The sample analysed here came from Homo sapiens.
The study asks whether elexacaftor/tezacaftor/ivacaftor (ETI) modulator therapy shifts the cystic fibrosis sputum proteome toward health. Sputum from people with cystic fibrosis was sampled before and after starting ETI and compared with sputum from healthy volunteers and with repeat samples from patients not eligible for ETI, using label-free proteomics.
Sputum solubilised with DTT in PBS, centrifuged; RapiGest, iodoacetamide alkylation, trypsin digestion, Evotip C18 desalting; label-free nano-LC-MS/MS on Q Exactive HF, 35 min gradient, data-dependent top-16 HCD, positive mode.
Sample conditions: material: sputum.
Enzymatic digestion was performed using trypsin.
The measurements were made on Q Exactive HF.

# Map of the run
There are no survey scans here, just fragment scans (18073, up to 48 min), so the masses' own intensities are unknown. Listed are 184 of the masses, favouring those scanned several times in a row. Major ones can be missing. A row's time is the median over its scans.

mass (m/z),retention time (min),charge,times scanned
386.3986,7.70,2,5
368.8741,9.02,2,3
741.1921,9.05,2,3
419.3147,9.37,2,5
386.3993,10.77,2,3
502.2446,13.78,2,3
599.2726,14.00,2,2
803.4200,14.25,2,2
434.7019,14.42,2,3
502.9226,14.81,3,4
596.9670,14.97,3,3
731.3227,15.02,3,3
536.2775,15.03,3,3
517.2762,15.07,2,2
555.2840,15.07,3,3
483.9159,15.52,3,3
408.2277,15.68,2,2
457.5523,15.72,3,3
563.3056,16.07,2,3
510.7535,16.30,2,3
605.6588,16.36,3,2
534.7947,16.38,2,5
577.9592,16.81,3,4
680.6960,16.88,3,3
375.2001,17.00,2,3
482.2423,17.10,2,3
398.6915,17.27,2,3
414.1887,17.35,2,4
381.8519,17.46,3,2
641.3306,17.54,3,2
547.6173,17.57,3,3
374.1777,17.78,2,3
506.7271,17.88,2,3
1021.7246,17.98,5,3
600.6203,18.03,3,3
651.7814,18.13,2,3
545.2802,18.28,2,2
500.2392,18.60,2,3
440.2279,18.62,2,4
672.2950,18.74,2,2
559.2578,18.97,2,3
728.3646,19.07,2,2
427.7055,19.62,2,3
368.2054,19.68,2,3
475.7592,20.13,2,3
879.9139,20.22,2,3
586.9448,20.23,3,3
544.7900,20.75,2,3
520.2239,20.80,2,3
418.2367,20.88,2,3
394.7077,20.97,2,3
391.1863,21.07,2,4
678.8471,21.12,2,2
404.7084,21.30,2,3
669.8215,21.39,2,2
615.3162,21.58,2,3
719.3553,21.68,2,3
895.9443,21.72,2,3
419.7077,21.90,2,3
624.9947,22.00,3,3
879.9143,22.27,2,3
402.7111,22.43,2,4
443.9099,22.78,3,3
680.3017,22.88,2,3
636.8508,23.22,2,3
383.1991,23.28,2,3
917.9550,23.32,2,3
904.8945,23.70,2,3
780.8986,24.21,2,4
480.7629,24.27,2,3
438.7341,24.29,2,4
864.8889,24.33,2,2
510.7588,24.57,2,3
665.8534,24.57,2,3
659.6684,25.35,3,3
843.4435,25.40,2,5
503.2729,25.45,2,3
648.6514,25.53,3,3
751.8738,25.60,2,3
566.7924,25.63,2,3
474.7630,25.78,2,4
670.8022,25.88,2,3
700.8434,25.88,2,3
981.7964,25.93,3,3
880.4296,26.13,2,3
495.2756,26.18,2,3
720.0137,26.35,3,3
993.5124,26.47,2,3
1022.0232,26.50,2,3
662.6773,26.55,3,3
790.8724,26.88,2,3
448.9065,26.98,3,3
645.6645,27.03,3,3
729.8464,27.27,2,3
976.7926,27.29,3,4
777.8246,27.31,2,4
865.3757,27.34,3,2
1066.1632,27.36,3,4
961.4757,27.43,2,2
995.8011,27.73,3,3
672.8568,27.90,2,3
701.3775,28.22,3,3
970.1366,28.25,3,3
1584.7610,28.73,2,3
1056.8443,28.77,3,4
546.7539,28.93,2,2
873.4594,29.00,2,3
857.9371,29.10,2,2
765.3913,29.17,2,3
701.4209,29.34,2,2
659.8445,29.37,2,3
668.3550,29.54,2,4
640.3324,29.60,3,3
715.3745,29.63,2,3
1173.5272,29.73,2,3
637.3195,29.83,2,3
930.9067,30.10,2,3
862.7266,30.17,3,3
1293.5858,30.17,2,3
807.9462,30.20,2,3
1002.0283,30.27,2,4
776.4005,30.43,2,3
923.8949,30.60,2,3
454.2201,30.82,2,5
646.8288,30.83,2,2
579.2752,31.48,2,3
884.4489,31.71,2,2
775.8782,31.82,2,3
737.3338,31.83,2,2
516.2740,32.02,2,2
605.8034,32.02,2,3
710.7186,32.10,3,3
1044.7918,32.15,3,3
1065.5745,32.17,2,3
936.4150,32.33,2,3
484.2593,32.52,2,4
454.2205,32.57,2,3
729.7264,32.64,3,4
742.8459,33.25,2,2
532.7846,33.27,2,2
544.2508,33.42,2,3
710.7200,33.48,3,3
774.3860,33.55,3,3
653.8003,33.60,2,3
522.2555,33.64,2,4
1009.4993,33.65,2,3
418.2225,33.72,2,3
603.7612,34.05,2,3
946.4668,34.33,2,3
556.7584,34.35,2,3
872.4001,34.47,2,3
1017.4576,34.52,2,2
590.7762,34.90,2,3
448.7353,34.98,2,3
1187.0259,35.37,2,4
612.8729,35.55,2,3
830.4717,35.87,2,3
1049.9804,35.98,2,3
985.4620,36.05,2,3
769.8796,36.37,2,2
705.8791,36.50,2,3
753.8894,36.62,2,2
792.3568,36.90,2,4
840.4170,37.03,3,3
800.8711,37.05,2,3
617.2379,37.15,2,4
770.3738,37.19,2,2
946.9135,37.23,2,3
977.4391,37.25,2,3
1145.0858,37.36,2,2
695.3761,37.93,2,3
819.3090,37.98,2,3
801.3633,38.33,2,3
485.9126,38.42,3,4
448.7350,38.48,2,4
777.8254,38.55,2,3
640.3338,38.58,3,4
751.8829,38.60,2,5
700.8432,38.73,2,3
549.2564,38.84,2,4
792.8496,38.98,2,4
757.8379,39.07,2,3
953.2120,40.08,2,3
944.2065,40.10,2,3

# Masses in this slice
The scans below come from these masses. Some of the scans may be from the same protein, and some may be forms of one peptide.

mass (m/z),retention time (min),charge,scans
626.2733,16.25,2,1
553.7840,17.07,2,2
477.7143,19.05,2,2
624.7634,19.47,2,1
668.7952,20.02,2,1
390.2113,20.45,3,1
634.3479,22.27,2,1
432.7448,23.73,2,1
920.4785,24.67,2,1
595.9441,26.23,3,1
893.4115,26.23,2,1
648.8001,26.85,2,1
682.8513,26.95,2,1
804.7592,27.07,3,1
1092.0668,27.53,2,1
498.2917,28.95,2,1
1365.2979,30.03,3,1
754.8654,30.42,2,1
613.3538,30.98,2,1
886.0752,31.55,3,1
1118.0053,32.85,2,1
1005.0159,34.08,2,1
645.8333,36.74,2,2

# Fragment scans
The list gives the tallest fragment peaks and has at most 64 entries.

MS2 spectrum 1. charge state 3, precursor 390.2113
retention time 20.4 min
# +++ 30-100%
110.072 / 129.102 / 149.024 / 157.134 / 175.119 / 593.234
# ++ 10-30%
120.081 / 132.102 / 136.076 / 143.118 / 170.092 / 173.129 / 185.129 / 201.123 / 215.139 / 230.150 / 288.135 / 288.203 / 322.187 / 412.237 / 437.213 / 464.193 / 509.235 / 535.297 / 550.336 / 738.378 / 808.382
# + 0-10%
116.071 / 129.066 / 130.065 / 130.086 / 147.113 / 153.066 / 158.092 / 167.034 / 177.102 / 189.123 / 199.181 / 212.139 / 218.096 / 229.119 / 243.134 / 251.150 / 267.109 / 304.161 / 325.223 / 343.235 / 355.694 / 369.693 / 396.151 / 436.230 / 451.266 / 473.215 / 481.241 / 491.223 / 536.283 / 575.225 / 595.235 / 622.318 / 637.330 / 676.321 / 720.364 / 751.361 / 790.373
Ions assigned: 132.102 (y1) | 189.123 (y2) | 230.150 (b2) | 343.235 (b3) | 738.378 (b6) | 369.693 (b6++) | 808.382 (y7-H2O) | 212.139 (b2-H2O) | 325.223 (b3-H2O) | 720.364 (b6-H2O) | 110.072 (H immonium)
Peptide candidates:
- TKLEEHLEGI, high, 99%
Source protein: Protein S100-A12 (S100A12, P80511)

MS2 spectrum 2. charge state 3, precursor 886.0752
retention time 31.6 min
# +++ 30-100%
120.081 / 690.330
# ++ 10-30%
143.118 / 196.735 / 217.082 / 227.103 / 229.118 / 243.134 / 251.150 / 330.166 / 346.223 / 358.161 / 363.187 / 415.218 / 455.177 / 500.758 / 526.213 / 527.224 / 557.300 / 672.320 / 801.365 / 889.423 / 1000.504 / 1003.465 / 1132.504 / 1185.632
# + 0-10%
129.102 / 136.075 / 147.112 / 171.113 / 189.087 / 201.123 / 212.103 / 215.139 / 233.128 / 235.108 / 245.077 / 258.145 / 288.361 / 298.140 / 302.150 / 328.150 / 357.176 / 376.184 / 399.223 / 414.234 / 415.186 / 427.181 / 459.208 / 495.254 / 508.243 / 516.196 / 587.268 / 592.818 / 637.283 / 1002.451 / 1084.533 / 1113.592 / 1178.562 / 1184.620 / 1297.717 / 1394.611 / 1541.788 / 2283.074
Ions assigned: 147.112 (y1) | 363.187 (y3) | 690.330 (y6) | 889.423 (y8) | 1003.465 (y9) | 1132.504 (y10) | 1394.611 (y12) | 217.082 (b2) | 330.166 (b3) | 459.208 (b4) | 587.268 (b5) | 1002.451 (b9) | 129.102 (y1-H2O) | 258.145 (y2-H2O) | 672.320 (y6-H2O) | 801.365 (y7-NH3) | 189.087 (a2) | 201.123 (DL-CO internal) | 212.103 (PN internal) | 215.139 (LE-CO internal) | 229.118 (DL internal) | 243.134 (LE internal) | 328.150 (PTE internal) | 358.161 (DLE internal) | 376.184 (FLD internal) | 120.081 (F immonium)
Peptide candidates:
- TDLEQGPNFFLDFENAQPTESEK, high, 99%
Source protein: CYFIP-related Rac1 interactor B (CYRIB, Q9NUQ9)

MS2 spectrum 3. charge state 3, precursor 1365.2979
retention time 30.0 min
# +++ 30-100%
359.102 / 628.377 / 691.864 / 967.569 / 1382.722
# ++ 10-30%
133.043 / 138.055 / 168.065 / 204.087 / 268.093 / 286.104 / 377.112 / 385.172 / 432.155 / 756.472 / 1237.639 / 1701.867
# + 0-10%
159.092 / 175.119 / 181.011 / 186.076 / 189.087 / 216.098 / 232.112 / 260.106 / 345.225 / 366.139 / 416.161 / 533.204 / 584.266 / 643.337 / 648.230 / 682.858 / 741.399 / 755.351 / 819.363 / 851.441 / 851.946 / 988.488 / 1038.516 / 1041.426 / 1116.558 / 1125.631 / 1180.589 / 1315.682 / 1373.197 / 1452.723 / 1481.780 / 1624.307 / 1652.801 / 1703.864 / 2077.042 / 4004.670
Ions assigned: 175.119 (y1) | 345.225 (y3) | 628.377 (y6) | 756.472 (y7) | 967.569 (y9) | 1125.631 (y11) | 643.337 (y12++) | 1382.722 (y13) | 691.864 (y13++) | 1481.780 (y14) | 741.399 (y14++) | 1701.867 (y16) | 851.441 (y16++) | 1038.516 (y19++) | 1116.558 (y21++) | 1180.589 (y22++) | 1452.723 (y27++) | 377.112 (b3) | 533.204 (b5) | 648.230 (b6) | 682.858 (y13-H2O++) | 359.102 (b3-H2O) | 1041.426 (b11-H2O) | 189.087 (a2) | 232.112 (C(cam)V-CO internal) | 260.106 (C(cam)V internal) | 416.161 (PC(cam)GT internal) | 432.155 (C(cam)VGD internal) | 133.043 (C(cam) immonium) | 159.092 (W immonium) | 851.946 (y16++ 13C)
Peptide candidates:
- DTC(cam)VGDSGGPLMC(cam)DGVLQGVTSWGYVPC(cam)GTPNKPSVAVR, fairly high, 90%
Source protein: Kallikrein-1 (KLK1, P06870)

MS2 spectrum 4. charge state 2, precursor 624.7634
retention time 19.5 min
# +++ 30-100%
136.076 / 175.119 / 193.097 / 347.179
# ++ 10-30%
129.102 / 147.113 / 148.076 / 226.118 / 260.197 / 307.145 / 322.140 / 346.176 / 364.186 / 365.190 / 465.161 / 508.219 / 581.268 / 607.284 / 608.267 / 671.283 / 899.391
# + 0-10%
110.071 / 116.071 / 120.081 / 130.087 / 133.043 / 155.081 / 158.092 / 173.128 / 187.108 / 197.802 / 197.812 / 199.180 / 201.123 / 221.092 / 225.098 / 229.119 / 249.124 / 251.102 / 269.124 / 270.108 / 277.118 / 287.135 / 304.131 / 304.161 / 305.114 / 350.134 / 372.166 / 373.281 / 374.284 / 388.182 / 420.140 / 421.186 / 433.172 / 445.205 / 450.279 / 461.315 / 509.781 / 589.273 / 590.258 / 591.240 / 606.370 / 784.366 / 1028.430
Ions assigned: 147.113 (y1) | 307.145 (y2) | 421.186 (y3) | 508.219 (y4) | 671.283 (y5) | 784.366 (y6) | 899.391 (y7) | 1028.430 (y8) | 221.092 (b1) | 350.134 (b2) | 465.161 (b3) | 129.102 (y1-H2O) | 130.087 (y1-NH3) | 193.097 (a1) | 322.140 (a2) | 346.176 (LYS-H2O internal) | 364.186 (LYS internal) | 133.043 (C(cam) immonium) | 136.076 (Y immonium)
Peptide candidates:
- (cam)-YEDLYSNC(cam)K, fairly high, 90%
Source protein: Cysteine-rich secretory protein 3 (CRISP3, P54108)

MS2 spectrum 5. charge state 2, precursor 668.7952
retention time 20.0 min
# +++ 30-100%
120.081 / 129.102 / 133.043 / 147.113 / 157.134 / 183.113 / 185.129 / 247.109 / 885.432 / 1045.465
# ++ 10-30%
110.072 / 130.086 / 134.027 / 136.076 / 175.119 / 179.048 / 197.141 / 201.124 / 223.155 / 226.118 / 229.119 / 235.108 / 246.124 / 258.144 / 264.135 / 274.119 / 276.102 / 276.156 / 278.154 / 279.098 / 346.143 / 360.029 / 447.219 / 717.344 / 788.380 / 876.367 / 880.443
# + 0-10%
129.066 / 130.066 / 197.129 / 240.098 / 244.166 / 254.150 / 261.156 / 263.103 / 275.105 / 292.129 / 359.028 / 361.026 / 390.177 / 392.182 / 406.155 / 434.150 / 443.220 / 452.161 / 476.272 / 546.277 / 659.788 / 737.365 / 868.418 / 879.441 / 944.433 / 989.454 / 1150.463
Ions assigned: 175.119 (y1) | 546.277 (y4) | 717.344 (y6) | 788.380 (y7) | 885.432 (y8) | 443.220 (y8++) | 1045.465 (y9) | 292.129 (b2) | 452.161 (b3) | 274.119 (b2-H2O) | 275.105 (b2-NH3) | 434.150 (b3-H2O) | 264.135 (a2) | 659.788 (precursor-H2O++) | 226.118 (PAG internal) | 133.043 (C(cam) immonium) | 136.076 (Y immonium)
Peptide candidates:
- QYC(cam)PAGNWANR, high, 99%
Source protein: Cysteine-rich secretory protein 3 (CRISP3, P54108)

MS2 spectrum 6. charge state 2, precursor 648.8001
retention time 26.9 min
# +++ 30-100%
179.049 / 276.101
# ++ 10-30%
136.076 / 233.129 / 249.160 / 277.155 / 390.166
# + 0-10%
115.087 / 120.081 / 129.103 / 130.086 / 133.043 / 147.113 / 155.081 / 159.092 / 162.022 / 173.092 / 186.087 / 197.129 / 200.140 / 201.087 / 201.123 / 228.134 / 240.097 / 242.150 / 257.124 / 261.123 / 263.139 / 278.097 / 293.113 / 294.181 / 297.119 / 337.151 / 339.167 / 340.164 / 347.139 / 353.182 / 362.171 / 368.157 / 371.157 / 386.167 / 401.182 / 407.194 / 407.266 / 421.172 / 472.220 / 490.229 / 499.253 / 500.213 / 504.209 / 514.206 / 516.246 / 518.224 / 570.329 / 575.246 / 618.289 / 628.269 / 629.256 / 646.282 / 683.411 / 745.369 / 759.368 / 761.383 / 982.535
Ions assigned: 179.049 (y1) | 276.101 (y2) | 347.139 (y3) | 277.155 (b2) | 249.160 (a2) | 186.087 (QG internal) | 197.129 (VP internal) | 233.129 (PY-CO internal) | 257.124 (QGA internal) | 261.123 (PY internal) | 263.139 (YV internal) | 293.113 (YE internal) | 386.167 (EQGA internal) | 390.166 (PYE internal) | 421.172 (YEQ internal) | 518.224 (PYEQ internal) | 575.246 (PYEQG internal) | 646.282 (PYEQGA internal) | 133.043 (C(cam) immonium) | 136.076 (Y immonium)
Peptide candidates:
- LYVPYEQGAPC(cam), very low, 35%
- anything else, medium, 65%
Source protein: Cysteine-rich secretory protein 3 (CRISP3, P54108), if the peptide is right

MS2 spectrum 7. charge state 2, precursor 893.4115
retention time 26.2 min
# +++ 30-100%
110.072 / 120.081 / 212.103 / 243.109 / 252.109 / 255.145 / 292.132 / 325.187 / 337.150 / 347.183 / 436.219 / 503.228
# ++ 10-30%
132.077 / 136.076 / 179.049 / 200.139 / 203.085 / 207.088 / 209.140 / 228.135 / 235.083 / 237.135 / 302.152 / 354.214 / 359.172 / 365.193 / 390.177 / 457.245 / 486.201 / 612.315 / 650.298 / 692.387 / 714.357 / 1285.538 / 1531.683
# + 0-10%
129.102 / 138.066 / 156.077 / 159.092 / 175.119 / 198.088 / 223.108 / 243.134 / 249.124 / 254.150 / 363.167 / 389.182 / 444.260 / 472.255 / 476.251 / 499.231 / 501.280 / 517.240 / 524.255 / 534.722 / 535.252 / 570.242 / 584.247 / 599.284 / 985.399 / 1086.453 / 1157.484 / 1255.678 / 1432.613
Ions assigned: 255.145 (y2) | 354.214 (y3) | 501.280 (y4) | 252.109 (b2) | 365.193 (b3) | 985.399 (b8) | 1086.453 (b9) | 1157.484 (b10) | 1285.538 (b11) | 1432.613 (b12) | 1531.683 (b13) | 237.135 (y2-H2O) | 612.315 (y5-NH3) | 235.083 (b2-NH3) | 347.183 (b3-H2O) | 534.722 (b9-H2O++) | 570.242 (b10-H2O++) | 110.072 (H immonium) | 120.081 (F immonium)
Peptide candidates:
- HNLFDDENTAQFVHV, high, 99%
Source protein: Kallikrein-1 (KLK1, P06870)

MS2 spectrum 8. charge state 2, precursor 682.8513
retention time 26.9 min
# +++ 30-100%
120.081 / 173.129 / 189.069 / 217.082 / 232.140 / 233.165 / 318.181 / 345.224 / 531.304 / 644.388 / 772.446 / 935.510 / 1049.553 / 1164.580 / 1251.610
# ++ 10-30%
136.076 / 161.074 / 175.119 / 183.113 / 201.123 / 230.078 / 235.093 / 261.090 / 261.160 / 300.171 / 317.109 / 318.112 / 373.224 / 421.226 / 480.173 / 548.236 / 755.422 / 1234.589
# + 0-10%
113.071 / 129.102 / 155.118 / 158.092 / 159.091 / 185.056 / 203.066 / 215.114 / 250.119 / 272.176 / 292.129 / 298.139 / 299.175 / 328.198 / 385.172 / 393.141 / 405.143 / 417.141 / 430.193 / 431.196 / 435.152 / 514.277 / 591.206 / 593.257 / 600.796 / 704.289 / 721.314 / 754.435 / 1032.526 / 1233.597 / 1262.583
Ions assigned: 175.119 (y1) | 232.140 (y2) | 345.224 (y3) | 531.304 (y4) | 644.388 (y5) | 772.446 (y6) | 935.510 (y7) | 1049.553 (y8) | 1164.580 (y9) | 1251.610 (y10) | 201.123 (b2) | 430.193 (b4) | 593.257 (b5) | 721.314 (b6) | 158.092 (y1-NH3) | 215.114 (y2-NH3) | 328.198 (y3-NH3) | 514.277 (y4-NH3) | 755.422 (y6-NH3) | 1032.526 (y8-NH3) | 1233.597 (y10-H2O) | 1234.589 (y10-NH3) | 183.113 (b2-H2O) | 298.139 (b3-H2O) | 704.289 (b6-NH3) | 173.129 (a2) | 185.056 (SD-H2O internal) | 203.066 (SD internal) | 230.078 (DN internal) | 272.176 (LW-CO internal) | 292.129 (YQ internal) | 300.171 (LW internal) | 317.109 (SDN internal) | 393.141 (DNY internal) | 480.173 (SDNY internal) | 136.076 (Y immonium) | 159.091 (W immonium)
Peptide candidates:
- ISDNYQLWLGR, high, 99%
Source protein: Kallikrein-1 (KLK1, P06870)

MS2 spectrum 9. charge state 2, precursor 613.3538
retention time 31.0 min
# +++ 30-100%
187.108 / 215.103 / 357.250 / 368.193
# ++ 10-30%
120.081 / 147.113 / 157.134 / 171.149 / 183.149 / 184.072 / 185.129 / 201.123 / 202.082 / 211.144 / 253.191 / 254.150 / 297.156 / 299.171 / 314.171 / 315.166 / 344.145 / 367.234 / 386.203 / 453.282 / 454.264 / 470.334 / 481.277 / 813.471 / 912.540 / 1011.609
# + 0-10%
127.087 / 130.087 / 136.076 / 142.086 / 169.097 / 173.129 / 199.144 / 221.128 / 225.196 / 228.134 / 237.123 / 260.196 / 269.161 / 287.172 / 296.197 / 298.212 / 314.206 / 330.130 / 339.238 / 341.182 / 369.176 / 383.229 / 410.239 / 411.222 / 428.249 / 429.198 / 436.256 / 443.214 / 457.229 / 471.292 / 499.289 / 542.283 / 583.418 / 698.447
Ions assigned: 147.113 (y1) | 260.196 (y2) | 357.250 (y3) | 470.334 (y4) | 583.418 (y5) | 698.447 (y6) | 813.471 (y7) | 912.540 (y8) | 1011.609 (y9) | 215.103 (b2) | 314.171 (b3) | 130.087 (y1-NH3) | 339.238 (y3-H2O) | 187.108 (a2) | 171.149 (VV-CO internal) | 183.149 (LP-CO internal) | 199.144 (VV internal) | 211.144 (LP internal) | 298.212 (VVV internal) | 330.130 (VDD internal) | 344.145 (DDL internal) | 429.198 (VVDD internal) | 443.214 (VDDL internal) | 457.229 (DDLL internal)
Peptide candidates:
- DVVVDDLLPIK, high, 99%
Source protein: Calpain-1 catalytic subunit (CAPN1, P07384)

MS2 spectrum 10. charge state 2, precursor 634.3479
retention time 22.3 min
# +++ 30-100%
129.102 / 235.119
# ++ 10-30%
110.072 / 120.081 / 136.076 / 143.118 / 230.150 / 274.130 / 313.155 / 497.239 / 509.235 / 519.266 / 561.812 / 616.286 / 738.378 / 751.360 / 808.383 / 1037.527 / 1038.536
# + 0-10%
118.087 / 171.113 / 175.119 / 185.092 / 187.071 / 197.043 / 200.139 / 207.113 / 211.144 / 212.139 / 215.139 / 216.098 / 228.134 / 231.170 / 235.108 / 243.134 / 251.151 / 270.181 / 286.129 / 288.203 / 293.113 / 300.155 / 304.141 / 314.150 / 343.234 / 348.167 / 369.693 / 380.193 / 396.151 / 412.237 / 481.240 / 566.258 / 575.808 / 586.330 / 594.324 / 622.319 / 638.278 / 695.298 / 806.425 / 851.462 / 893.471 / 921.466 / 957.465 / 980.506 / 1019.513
Relative to scan 1, this peptide measures about 99.07 Da heavier. Recurring here: scan 1's b2, b3, b6 and b6++. Moved by the same mass: scan 1's y1 to 231.170 (y2 here).
Ions assigned: 118.087 (y1) | 231.170 (y2) | 230.150 (b2) | 343.234 (b3) | 738.378 (b6) | 369.693 (b6++) | 851.462 (b7) | 980.506 (b8) | 1037.527 (b9) | 519.266 (b9++) | 575.808 (b10++) | 270.181 (y3-H2O) | 212.139 (b2-H2O) | 1019.513 (b9-H2O) | 300.155 (LEG internal) | 380.193 (EHL internal) | 396.151 (EEH internal) | 509.235 (LEEH internal) | 110.072 (H immonium) | 1038.536 (b9 13C)
Peptide candidates:
- TKLEEHLEGIV, high, 99%
Source protein: Protein S100-A12 (S100A12, P80511)

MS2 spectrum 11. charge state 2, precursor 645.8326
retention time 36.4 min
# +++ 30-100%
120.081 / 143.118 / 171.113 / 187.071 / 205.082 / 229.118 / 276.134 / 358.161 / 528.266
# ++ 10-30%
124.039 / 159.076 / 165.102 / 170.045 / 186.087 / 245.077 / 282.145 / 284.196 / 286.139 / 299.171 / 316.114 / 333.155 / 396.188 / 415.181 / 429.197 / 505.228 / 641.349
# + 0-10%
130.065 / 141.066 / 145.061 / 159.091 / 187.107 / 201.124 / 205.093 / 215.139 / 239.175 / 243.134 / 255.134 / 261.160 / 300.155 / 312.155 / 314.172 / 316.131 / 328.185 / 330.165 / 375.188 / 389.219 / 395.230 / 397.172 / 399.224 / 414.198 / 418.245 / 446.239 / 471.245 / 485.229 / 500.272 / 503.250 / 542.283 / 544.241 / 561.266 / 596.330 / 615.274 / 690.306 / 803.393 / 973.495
Ions assigned: 205.082 (y2) | 375.188 (y4) | 503.250 (y5) | 171.113 (b2) | 284.196 (b3) | 399.224 (b4) | 528.266 (b5) | 641.349 (b6) | 973.495 (b9) | 187.071 (y2-H2O) | 300.155 (y3-H2O) | 485.229 (y5-H2O) | 143.118 (a2) | 500.272 (a5) | 186.087 (QG internal) | 201.124 (ID-CO internal) | 215.139 (EI-CO internal) | 229.118 (ID internal) | 243.134 (EI internal) | 245.077 (DE internal) | 261.160 (IF internal) | 276.134 (FQ internal) | 286.139 (GLD internal) | 299.171 (QGL internal) | 328.185 (VID internal) | 333.155 (FQG internal) | 358.161 (IDE internal) | 389.219 (IFQ internal) | 414.198 (QGLD internal) | 446.239 (IFQG internal) | 471.245 (IDEI internal) | 505.228 (DEIF internal) | 120.081 (F immonium)
Peptide candidates:
- AVIDEIFQGLDA, high, 99%
Source protein: Protein S100-A12 (S100A12, P80511)

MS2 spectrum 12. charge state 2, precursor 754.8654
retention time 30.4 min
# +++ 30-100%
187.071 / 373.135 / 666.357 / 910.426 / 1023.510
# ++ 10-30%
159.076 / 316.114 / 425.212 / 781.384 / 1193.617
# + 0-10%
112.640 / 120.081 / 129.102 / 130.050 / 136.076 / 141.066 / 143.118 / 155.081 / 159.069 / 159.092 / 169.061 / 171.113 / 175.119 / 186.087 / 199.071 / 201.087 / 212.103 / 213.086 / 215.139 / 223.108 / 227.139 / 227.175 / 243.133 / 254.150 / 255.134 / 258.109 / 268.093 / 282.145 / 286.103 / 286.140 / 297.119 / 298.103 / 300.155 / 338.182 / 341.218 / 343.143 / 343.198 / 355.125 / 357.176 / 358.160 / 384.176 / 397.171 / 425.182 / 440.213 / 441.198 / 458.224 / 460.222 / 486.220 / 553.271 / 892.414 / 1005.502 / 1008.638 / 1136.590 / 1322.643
Ions assigned: 175.119 (y1) | 338.182 (y2) | 425.212 (y3) | 553.271 (y4) | 666.357 (y5) | 781.384 (y6) | 910.426 (y7) | 1023.510 (y8) | 1136.590 (y9) | 1193.617 (y10) | 187.071 (b2) | 316.114 (b3) | 373.135 (b4) | 486.220 (b5) | 892.414 (y7-H2O) | 1005.502 (y8-H2O) | 169.061 (b2-H2O) | 298.103 (b3-H2O) | 355.125 (b4-H2O) | 159.076 (a2) | 458.224 (a5) | 143.118 (GI-CO internal) | 171.113 (GI internal) | 201.087 (AE internal) | 215.139 (LE-CO internal) | 227.175 (IL internal) | 243.133 (LE internal) | 258.109 (AEG internal) | 282.145 (EGI-H2O internal) | 300.155 (EGI internal) | 357.176 (DLQ internal) | 358.160 (LED internal) | 136.076 (Y immonium)
Peptide candidates:
- DAEGILEDLQSYR, high, 99%
Source protein: CYFIP-related Rac1 interactor B (CYRIB, Q9NUQ9)

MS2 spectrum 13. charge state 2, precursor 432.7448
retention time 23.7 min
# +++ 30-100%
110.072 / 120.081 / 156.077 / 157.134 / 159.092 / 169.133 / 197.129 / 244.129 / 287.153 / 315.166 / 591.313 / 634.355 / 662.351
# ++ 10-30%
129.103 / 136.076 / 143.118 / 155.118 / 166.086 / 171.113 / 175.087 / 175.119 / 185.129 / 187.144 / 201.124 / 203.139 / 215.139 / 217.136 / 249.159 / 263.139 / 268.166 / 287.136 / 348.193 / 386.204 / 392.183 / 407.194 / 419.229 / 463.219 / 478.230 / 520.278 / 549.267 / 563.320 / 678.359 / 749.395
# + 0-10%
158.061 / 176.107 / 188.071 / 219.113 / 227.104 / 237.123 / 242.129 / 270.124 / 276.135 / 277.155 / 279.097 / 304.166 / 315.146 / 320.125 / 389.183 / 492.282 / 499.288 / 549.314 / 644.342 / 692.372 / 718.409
Ions assigned: 203.139 (y2) | 244.129 (b2) | 407.194 (b3) | 520.278 (b4) | 591.313 (b5) | 662.351 (b6) | 185.129 (y2-H2O) | 227.104 (b2-NH3) | 389.183 (b3-H2O) | 287.153 (b5-H2O++) | 644.342 (b6-H2O) | 492.282 (a4) | 563.320 (a5) | 634.355 (a6) | 348.193 (YLA internal) | 392.183 (DYL internal) | 419.229 (YLAA internal) | 463.219 (DYLA internal) | 136.076 (Y immonium)
Peptide candidates:
- KDYLAAIA, fairly high, 95%
Source protein: Proteasome subunit alpha type-2 (PSMA2, P25787)

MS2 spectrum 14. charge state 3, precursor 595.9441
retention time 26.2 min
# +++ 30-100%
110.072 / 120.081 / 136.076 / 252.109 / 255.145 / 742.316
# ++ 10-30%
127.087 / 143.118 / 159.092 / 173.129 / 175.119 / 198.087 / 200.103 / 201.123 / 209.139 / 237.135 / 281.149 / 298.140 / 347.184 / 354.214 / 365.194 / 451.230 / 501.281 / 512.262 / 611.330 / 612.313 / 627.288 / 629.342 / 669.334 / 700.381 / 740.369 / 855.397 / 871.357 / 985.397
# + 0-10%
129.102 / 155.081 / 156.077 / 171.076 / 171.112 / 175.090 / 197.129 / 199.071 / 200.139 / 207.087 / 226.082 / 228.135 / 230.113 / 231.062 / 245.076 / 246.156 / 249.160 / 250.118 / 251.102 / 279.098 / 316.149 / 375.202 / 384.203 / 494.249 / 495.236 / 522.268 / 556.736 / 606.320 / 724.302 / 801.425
Same neutral mass as scan 7, in a different charge state and at about the same time. Recurring here: that scan's b2, b3, b8, y2, y3 and y4.
Ions assigned: 255.145 (y2) | 354.214 (y3) | 501.281 (y4) | 629.342 (y5) | 700.381 (y6) | 801.425 (y7) | 252.109 (b2) | 365.194 (b3) | 512.262 (b4) | 627.288 (b5) | 742.316 (b6) | 871.357 (b7) | 985.397 (b8) | 237.135 (y2-H2O) | 612.313 (y5-NH3) | 347.184 (b3-H2O) | 494.249 (b4-H2O) | 495.236 (b4-NH3) | 724.302 (b6-H2O) | 200.103 (AQ internal) | 200.139 (NL-CO internal) | 228.135 (NL internal) | 231.062 (DD internal) | 245.076 (DE internal) | 375.202 (NLF internal) | 384.203 (FVH internal) | 110.072 (H immonium) | 120.081 (F immonium)
Peptide candidates:
- HNLFDDENTAQFVHV, high, 99%
Source protein: Kallikrein-1 (KLK1, P06870)

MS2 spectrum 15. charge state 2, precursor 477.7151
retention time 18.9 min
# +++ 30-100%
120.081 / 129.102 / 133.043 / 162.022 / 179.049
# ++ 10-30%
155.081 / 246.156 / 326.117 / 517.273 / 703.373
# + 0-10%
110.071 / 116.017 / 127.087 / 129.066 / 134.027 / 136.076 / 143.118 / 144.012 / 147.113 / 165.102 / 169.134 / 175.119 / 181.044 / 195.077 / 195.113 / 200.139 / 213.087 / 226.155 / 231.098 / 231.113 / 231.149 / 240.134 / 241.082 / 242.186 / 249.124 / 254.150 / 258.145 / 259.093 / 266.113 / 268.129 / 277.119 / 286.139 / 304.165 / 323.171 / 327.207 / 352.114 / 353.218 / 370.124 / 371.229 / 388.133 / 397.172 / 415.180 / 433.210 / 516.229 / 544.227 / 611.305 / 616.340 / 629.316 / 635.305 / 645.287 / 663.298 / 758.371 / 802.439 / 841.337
Ions assigned: 179.049 (y1) | 326.117 (y2) | 841.337 (y6) | 242.186 (b2) | 371.229 (b3) | 629.316 (b5) | 353.218 (b3-H2O) | 611.305 (b5-H2O) | 758.371 (b6-H2O) | 370.124 (EEE-H2O internal) | 388.133 (EEE internal) | 516.229 (KEEE internal) | 120.081 (F immonium) | 133.043 (C(cam) immonium)
Peptide candidates:
- LKEEEFC(cam), fairly high, 95%
Source protein: Cystatin-D (CST5, P28325)

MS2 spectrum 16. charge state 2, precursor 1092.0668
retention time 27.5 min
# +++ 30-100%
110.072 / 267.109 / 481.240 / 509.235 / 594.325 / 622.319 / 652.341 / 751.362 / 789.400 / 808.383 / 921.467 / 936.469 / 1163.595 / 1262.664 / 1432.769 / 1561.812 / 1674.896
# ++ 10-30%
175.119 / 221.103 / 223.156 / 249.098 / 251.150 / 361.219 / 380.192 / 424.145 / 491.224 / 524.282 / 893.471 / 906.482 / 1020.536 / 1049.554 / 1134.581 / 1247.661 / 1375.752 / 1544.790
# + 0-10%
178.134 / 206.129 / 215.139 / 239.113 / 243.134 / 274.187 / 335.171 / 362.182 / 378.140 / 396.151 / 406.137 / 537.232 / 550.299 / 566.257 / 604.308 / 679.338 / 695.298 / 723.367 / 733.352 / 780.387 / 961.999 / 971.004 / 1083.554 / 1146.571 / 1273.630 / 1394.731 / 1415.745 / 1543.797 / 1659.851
Ions assigned: 175.119 (y1) | 274.187 (y2) | 361.219 (y3) | 524.282 (y4) | 652.341 (y5) | 789.400 (y6) | 936.469 (y7) | 1049.554 (y8) | 1163.595 (y9) | 1262.664 (y10) | 1375.752 (y11) | 1432.769 (y12) | 1561.812 (y13) | 1674.896 (y14) | 906.482 (y15++) | 971.004 (y16++) | 243.134 (b2) | 509.235 (b4) | 622.319 (b5) | 751.362 (b6) | 808.383 (b7) | 921.467 (b8) | 1020.536 (b9) | 1134.581 (b10) | 1247.661 (b11) | 1394.731 (b12) | 1659.851 (b14) | 1146.571 (y9-NH3) | 1415.745 (y12-NH3) | 1543.797 (y13-H2O) | 1544.790 (y13-NH3) | 961.999 (y16-H2O++) | 491.224 (b4-H2O) | 604.308 (b5-H2O) | 733.352 (b6-H2O) | 215.139 (a2) | 481.240 (a4) | 594.325 (a5) | 723.367 (a6) | 780.387 (a7) | 893.471 (a8) | 1083.554 (precursor-NH3++) | 223.156 (HL-CO internal) | 239.113 (EH-CO internal) | 249.098 (EH-H2O internal) | 251.150 (HL internal) | 267.109 (EH internal) | 362.182 (EHL-H2O internal) | 378.140 (EEH-H2O internal) | 380.192 (EHL internal) | 396.151 (EEH internal) | 110.072 (H immonium)
Peptide candidates:
- LEEHLEGIVNIFHQYSVR, high, 99%
Source protein: Protein S100-A12 (S100A12, P80511)

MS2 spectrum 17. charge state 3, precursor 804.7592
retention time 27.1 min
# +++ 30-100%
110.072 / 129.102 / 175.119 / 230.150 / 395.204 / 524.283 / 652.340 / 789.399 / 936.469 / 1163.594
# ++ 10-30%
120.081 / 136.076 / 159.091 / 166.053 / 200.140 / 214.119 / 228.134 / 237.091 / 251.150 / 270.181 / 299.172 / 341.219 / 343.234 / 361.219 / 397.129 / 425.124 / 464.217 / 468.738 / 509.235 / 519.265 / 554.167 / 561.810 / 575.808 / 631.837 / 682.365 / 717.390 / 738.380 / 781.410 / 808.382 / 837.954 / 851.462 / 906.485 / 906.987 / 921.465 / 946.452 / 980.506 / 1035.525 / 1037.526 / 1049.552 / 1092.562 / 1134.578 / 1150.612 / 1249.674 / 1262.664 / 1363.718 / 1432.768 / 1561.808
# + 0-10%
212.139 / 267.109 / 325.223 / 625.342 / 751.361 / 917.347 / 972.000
Compared with scan 16, the neutral mass is about 229.14 Da heavier. Shared peaks include scan 16's y6, y7, y8, y9, y10, y12, y13 and y15++. Moved by the same mass: that scan's b4 to 738.380 (b6 here), b5 to 851.462 (b7 here), b6 to 980.506 (b8 here), b7 to 1037.526 (b9 here), b8 to 1150.612 (b10 here).
Ions assigned: 175.119 (y1) | 361.219 (y3) | 524.283 (y4) | 652.340 (y5) | 789.399 (y6) | 395.204 (y6++) | 936.469 (y7) | 468.738 (y7++) | 1049.552 (y8) | 1163.594 (y9) | 1262.664 (y10) | 631.837 (y10++) | 1432.768 (y12) | 1561.808 (y13) | 781.410 (y13++) | 837.954 (y14++) | 906.485 (y15++) | 1035.525 (y17++) | 230.150 (b2) | 343.234 (b3) | 738.380 (b6) | 851.462 (b7) | 980.506 (b8) | 1037.526 (b9) | 519.265 (b9++) | 1150.612 (b10) | 575.808 (b10++) | 1249.674 (b11) | 625.342 (b11++) | 1363.718 (b12) | 682.365 (b12++) | 212.139 (b2-H2O) | 325.223 (b3-H2O) | 200.140 (NI-CO internal) | 214.119 (VN internal) | 228.134 (NI internal) | 251.150 (HL internal) | 267.109 (EH internal) | 270.181 (GIV internal) | 509.235 (LEEH internal) | 110.072 (H immonium) | 120.081 (F immonium) | 136.076 (Y immonium) | 906.987 (y15++ 13C)
Peptide candidates:
- TKLEEHLEGIVNIFHQYSVR, high, 99%
Source protein: Protein S100-A12 (S100A12, P80511)

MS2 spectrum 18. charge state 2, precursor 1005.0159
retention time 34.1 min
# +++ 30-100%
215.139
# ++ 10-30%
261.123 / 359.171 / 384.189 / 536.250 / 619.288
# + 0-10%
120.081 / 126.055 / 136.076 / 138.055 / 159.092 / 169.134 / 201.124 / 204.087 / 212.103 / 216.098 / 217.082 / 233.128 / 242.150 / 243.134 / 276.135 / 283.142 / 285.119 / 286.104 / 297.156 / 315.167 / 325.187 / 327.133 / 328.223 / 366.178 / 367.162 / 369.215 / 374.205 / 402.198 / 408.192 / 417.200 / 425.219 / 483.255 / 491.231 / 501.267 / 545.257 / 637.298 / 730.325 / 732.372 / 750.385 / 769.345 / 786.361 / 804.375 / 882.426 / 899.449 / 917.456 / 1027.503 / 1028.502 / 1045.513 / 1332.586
Ions assigned: 215.139 (y2) | 328.223 (y3) | 201.124 (b2) | 315.167 (b3) | 402.198 (b4) | 501.267 (b5) | 804.375 (b8) | 917.456 (b9) | 1045.513 (b10) | 297.156 (b3-H2O) | 384.189 (b4-H2O) | 483.255 (b5-H2O) | 786.361 (b8-H2O) | 899.449 (b9-H2O) | 1027.503 (b10-H2O) | 374.205 (a4) | 216.098 (TN internal) | 217.082 (SE internal) | 233.128 (PY-CO internal) | 242.150 (LQ internal) | 243.134 (EL internal) | 261.123 (PY internal) | 276.135 (FQ internal) | 408.192 (PYF internal) | 417.200 (SSEL internal) | 536.250 (QPYF internal) | 637.298 (PYFQT internal) | 750.385 (PYFQTL internal) | 120.081 (F immonium) | 136.076 (Y immonium) | 1028.502 (b10-H2O 13C)
Peptide candidates:
- VTNSVSSELQPYFQTLPV, high, 99%
Source protein: Bactericidal permeability-increasing protein (BPI, P17213)

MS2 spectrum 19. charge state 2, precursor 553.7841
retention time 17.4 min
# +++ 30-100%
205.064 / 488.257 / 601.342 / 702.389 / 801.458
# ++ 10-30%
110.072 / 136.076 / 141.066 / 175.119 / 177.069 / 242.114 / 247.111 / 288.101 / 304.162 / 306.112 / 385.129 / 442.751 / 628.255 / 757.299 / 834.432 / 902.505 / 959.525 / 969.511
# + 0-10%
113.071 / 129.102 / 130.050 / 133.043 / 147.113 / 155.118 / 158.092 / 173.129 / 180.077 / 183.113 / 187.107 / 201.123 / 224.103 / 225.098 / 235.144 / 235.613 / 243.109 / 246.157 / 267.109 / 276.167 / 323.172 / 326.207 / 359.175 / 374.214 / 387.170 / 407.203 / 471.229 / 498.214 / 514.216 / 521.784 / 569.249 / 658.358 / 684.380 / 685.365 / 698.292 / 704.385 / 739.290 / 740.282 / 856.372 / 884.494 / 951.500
Ions assigned: 175.119 (y1) | 246.157 (y2) | 374.214 (y3) | 488.257 (y4) | 601.342 (y5) | 702.389 (y6) | 801.458 (y7) | 902.505 (y8) | 959.525 (y9) | 205.064 (b2) | 306.112 (b3) | 158.092 (y1-NH3) | 471.229 (y4-NH3) | 684.380 (y6-H2O) | 685.365 (y6-NH3) | 884.494 (y8-H2O) | 442.751 (y8-H2O++) | 141.066 (b2-CH4SO) | 242.114 (b3-CH4SO) | 288.101 (b3-H2O) | 387.170 (b4-H2O) | 177.069 (a2) | 521.784 (precursor-CH4SO++) | 173.129 (TV-CO internal) | 183.113 (TV-H2O internal) | 201.123 (TV internal) | 243.109 (NQ internal)
Peptide candidates:
- M(ox)GTVTLNQAR, high, 99%
Source protein: Cathelicidin antimicrobial peptide (CAMP, P49913)

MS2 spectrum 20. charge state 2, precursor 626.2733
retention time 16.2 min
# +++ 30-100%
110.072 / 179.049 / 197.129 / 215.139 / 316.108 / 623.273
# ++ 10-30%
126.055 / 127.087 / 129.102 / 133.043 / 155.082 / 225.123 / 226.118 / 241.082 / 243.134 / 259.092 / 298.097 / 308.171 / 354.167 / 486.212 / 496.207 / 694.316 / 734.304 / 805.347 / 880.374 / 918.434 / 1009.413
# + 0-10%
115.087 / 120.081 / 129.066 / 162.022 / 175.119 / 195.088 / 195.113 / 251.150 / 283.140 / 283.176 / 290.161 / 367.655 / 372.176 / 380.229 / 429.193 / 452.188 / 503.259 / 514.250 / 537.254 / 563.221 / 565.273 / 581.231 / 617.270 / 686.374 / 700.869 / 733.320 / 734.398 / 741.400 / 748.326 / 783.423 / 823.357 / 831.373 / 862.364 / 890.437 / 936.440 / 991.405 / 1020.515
Ions assigned: 179.049 (y1) | 316.108 (y2) | 429.193 (y3) | 486.212 (y4) | 623.273 (y5) | 880.374 (y7) | 1009.413 (y8) | 243.134 (b2) | 372.176 (b3) | 823.357 (b7) | 936.440 (b8) | 537.254 (b9++) | 298.097 (y2-H2O) | 734.304 (y6-NH3) | 367.655 (y6-NH3++) | 862.364 (y7-H2O) | 991.405 (y8-H2O) | 496.207 (y8-H2O++) | 225.123 (b2-H2O) | 354.167 (b3-H2O) | 748.326 (b6-H2O) | 805.347 (b7-H2O) | 918.434 (b8-H2O) | 215.139 (a2) | 617.270 (precursor-H2O++) | 195.088 (HG internal) | 241.082 (EE-H2O internal) | 251.150 (IH internal) | 259.092 (EE internal) | 308.171 (HGI internal) | 452.188 (EQHG internal) | 110.072 (H immonium) | 133.043 (C(cam) immonium)
Peptide candidates:
- ELEEQHGIHC(cam), high, 99%
Source protein: Transaldolase (TALDO1, P37837)

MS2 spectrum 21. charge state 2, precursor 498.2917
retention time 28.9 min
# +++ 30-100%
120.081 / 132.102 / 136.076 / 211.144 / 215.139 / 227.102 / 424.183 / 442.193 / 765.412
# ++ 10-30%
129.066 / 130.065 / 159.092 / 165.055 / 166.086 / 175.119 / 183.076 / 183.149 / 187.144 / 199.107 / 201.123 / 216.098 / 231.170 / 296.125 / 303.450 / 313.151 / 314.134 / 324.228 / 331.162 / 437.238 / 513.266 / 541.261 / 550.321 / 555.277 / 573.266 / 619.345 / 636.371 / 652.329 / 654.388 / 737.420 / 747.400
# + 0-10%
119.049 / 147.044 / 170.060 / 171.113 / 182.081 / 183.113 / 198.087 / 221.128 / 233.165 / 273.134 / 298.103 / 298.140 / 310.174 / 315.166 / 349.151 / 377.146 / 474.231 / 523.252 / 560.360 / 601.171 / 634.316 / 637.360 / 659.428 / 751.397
Ions assigned: 132.102 (y1) | 231.170 (y2) | 211.144 (b2) | 324.228 (b3) | 550.321 (b5) | 637.360 (b6) | 765.412 (b7) | 619.345 (b6-H2O) | 747.400 (b7-H2O) | 183.149 (a2) | 737.420 (a7) | 296.125 (PES-H2O internal) | 314.134 (PES internal) | 315.166 (SQV internal) | 437.238 (PIPE internal) | 442.193 (PESQ internal) | 541.261 (PESQV internal) | 652.329 (PIPESQ internal)
Peptide candidates:
- LPIPESQVI, high, 99%
Source protein: 6-phosphogluconolactonase (PGLS, O95336)

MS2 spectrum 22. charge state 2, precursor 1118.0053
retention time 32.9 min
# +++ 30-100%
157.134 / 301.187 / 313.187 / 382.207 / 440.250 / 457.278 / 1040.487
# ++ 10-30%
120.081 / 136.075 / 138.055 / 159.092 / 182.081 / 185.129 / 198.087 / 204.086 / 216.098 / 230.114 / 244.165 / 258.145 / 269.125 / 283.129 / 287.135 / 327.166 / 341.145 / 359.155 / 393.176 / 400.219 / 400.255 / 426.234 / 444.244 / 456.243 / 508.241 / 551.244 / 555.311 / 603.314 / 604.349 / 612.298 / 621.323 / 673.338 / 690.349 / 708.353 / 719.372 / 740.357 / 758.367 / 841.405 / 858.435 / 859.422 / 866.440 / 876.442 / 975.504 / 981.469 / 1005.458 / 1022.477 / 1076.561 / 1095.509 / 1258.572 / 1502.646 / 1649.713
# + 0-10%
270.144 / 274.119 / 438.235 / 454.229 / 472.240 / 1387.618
Ions assigned: 244.165 (y2) | 301.187 (y3) | 400.255 (y4) | 457.278 (y5) | 604.349 (y6) | 719.372 (y7) | 866.440 (y8) | 981.469 (y9) | 1095.509 (y10) | 1258.572 (y11) | 1387.618 (y12) | 1502.646 (y13) | 1649.713 (y14) | 185.129 (b2) | 313.187 (b3) | 400.219 (b4) | 440.250 (y5-NH3) | 382.207 (b4-H2O) | 157.134 (a2) | 198.087 (QS-H2O internal) | 216.098 (QS internal) | 274.119 (SW internal) | 120.081 (F immonium) | 136.075 (Y immonium) | 159.092 (W immonium)
Peptide candidates:
- AIQSWFDEYNDFDFGVGPK, high, 99%
Source protein: Cysteine-rich secretory protein 3 (CRISP3, P54108)

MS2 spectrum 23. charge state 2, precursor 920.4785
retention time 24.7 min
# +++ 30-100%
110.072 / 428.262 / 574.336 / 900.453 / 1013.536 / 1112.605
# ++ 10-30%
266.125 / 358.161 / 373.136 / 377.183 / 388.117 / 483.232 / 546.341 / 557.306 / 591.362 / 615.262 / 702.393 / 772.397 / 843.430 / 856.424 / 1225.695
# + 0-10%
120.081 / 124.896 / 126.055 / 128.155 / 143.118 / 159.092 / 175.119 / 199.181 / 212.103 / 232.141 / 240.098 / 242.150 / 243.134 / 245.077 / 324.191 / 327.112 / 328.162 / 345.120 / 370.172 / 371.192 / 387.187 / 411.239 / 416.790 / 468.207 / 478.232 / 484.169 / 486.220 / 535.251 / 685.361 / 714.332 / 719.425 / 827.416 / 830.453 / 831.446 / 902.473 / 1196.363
Ions assigned: 175.119 (y1) | 232.141 (y2) | 428.262 (y4) | 557.306 (y5) | 685.361 (y6) | 772.397 (y7) | 843.430 (y8) | 900.453 (y9) | 1013.536 (y10) | 1112.605 (y11) | 1225.695 (y12) | 243.134 (b2) | 358.161 (b3) | 615.262 (b5) | 827.416 (b7) | 411.239 (y4-NH3) | 242.150 (QL internal) | 245.077 (ED internal) | 371.192 (EQL internal) | 373.136 (DEQ internal) | 486.220 (DEQL internal)
Peptide candidates:
- IEDEQLVLGASQEPVGR, high, 98%
Source protein: Twinfilin-2 (TWF2, Q6IBS0)

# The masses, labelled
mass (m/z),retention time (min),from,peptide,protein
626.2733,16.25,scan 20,ELEEQHGIHC(cam),TALDO1
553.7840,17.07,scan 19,M(ox)GTVTLNQAR,CAMP
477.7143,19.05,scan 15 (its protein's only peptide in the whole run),LKEEEFC(cam),CST5 (rests on one peptide)
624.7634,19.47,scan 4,(cam)-YEDLYSNC(cam)K,CRISP3
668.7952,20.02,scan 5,QYC(cam)PAGNWANR,CRISP3
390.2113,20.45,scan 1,TKLEEHLEGI,S100A12
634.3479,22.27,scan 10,TKLEEHLEGIV,S100A12
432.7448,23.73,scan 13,KDYLAAIA,PSMA2
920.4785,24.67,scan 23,IEDEQLVLGASQEPVGR,TWF2
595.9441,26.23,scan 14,HNLFDDENTAQFVHV,KLK1
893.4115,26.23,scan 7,HNLFDDENTAQFVHV,KLK1
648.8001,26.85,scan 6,LYVPYEQGAPC(cam) (only a guess),"CRISP3, if the peptide is right"
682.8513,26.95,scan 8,ISDNYQLWLGR,KLK1
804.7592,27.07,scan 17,TKLEEHLEGIVNIFHQYSVR,S100A12
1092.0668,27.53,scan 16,LEEHLEGIVNIFHQYSVR,S100A12
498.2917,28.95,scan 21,LPIPESQVI,PGLS
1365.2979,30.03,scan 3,DTC(cam)VGDSGGPLMC(cam)DGVLQGVTSWGYVPC(cam)GTPNKPSVAVR,KLK1
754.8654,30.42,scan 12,DAEGILEDLQSYR,CYRIB
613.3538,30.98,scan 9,DVVVDDLLPIK,CAPN1
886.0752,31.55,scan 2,TDLEQGPNFFLDFENAQPTESEK,CYRIB
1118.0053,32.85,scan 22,AIQSWFDEYNDFDFGVGPK,CRISP3
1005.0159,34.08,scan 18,VTNSVSSELQPYFQTLPV,BPI
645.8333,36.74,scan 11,AVIDEIFQGLDA,S100A12

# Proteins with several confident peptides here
- Scans 1, 10, 11, 16 and 17: 5 peptides of Protein S100-A12 (S100A12, P80511). These scans cover residues 2-21 and 52-63 of its 92 residues.
- Scans 2 and 12: 2 peptides of CYFIP-related Rac1 interactor B (CYRIB, Q9NUQ9). These scans cover residues 11-33 and 45-57 of its 324 residues.
- Scans 3, 7, 8 and 14: 3 peptides of Kallikrein-1 (KLK1, P06870). These scans cover residues 67-92 and 208-246 of its 262 residues.
- Scans 4, 5 and 22: 3 peptides of Cysteine-rich secretory protein 3 (CRISP3, P54108). These scans cover residues 112-130, 170-180 and 209-217 of its 245 residues. Scan 6 may belong here too.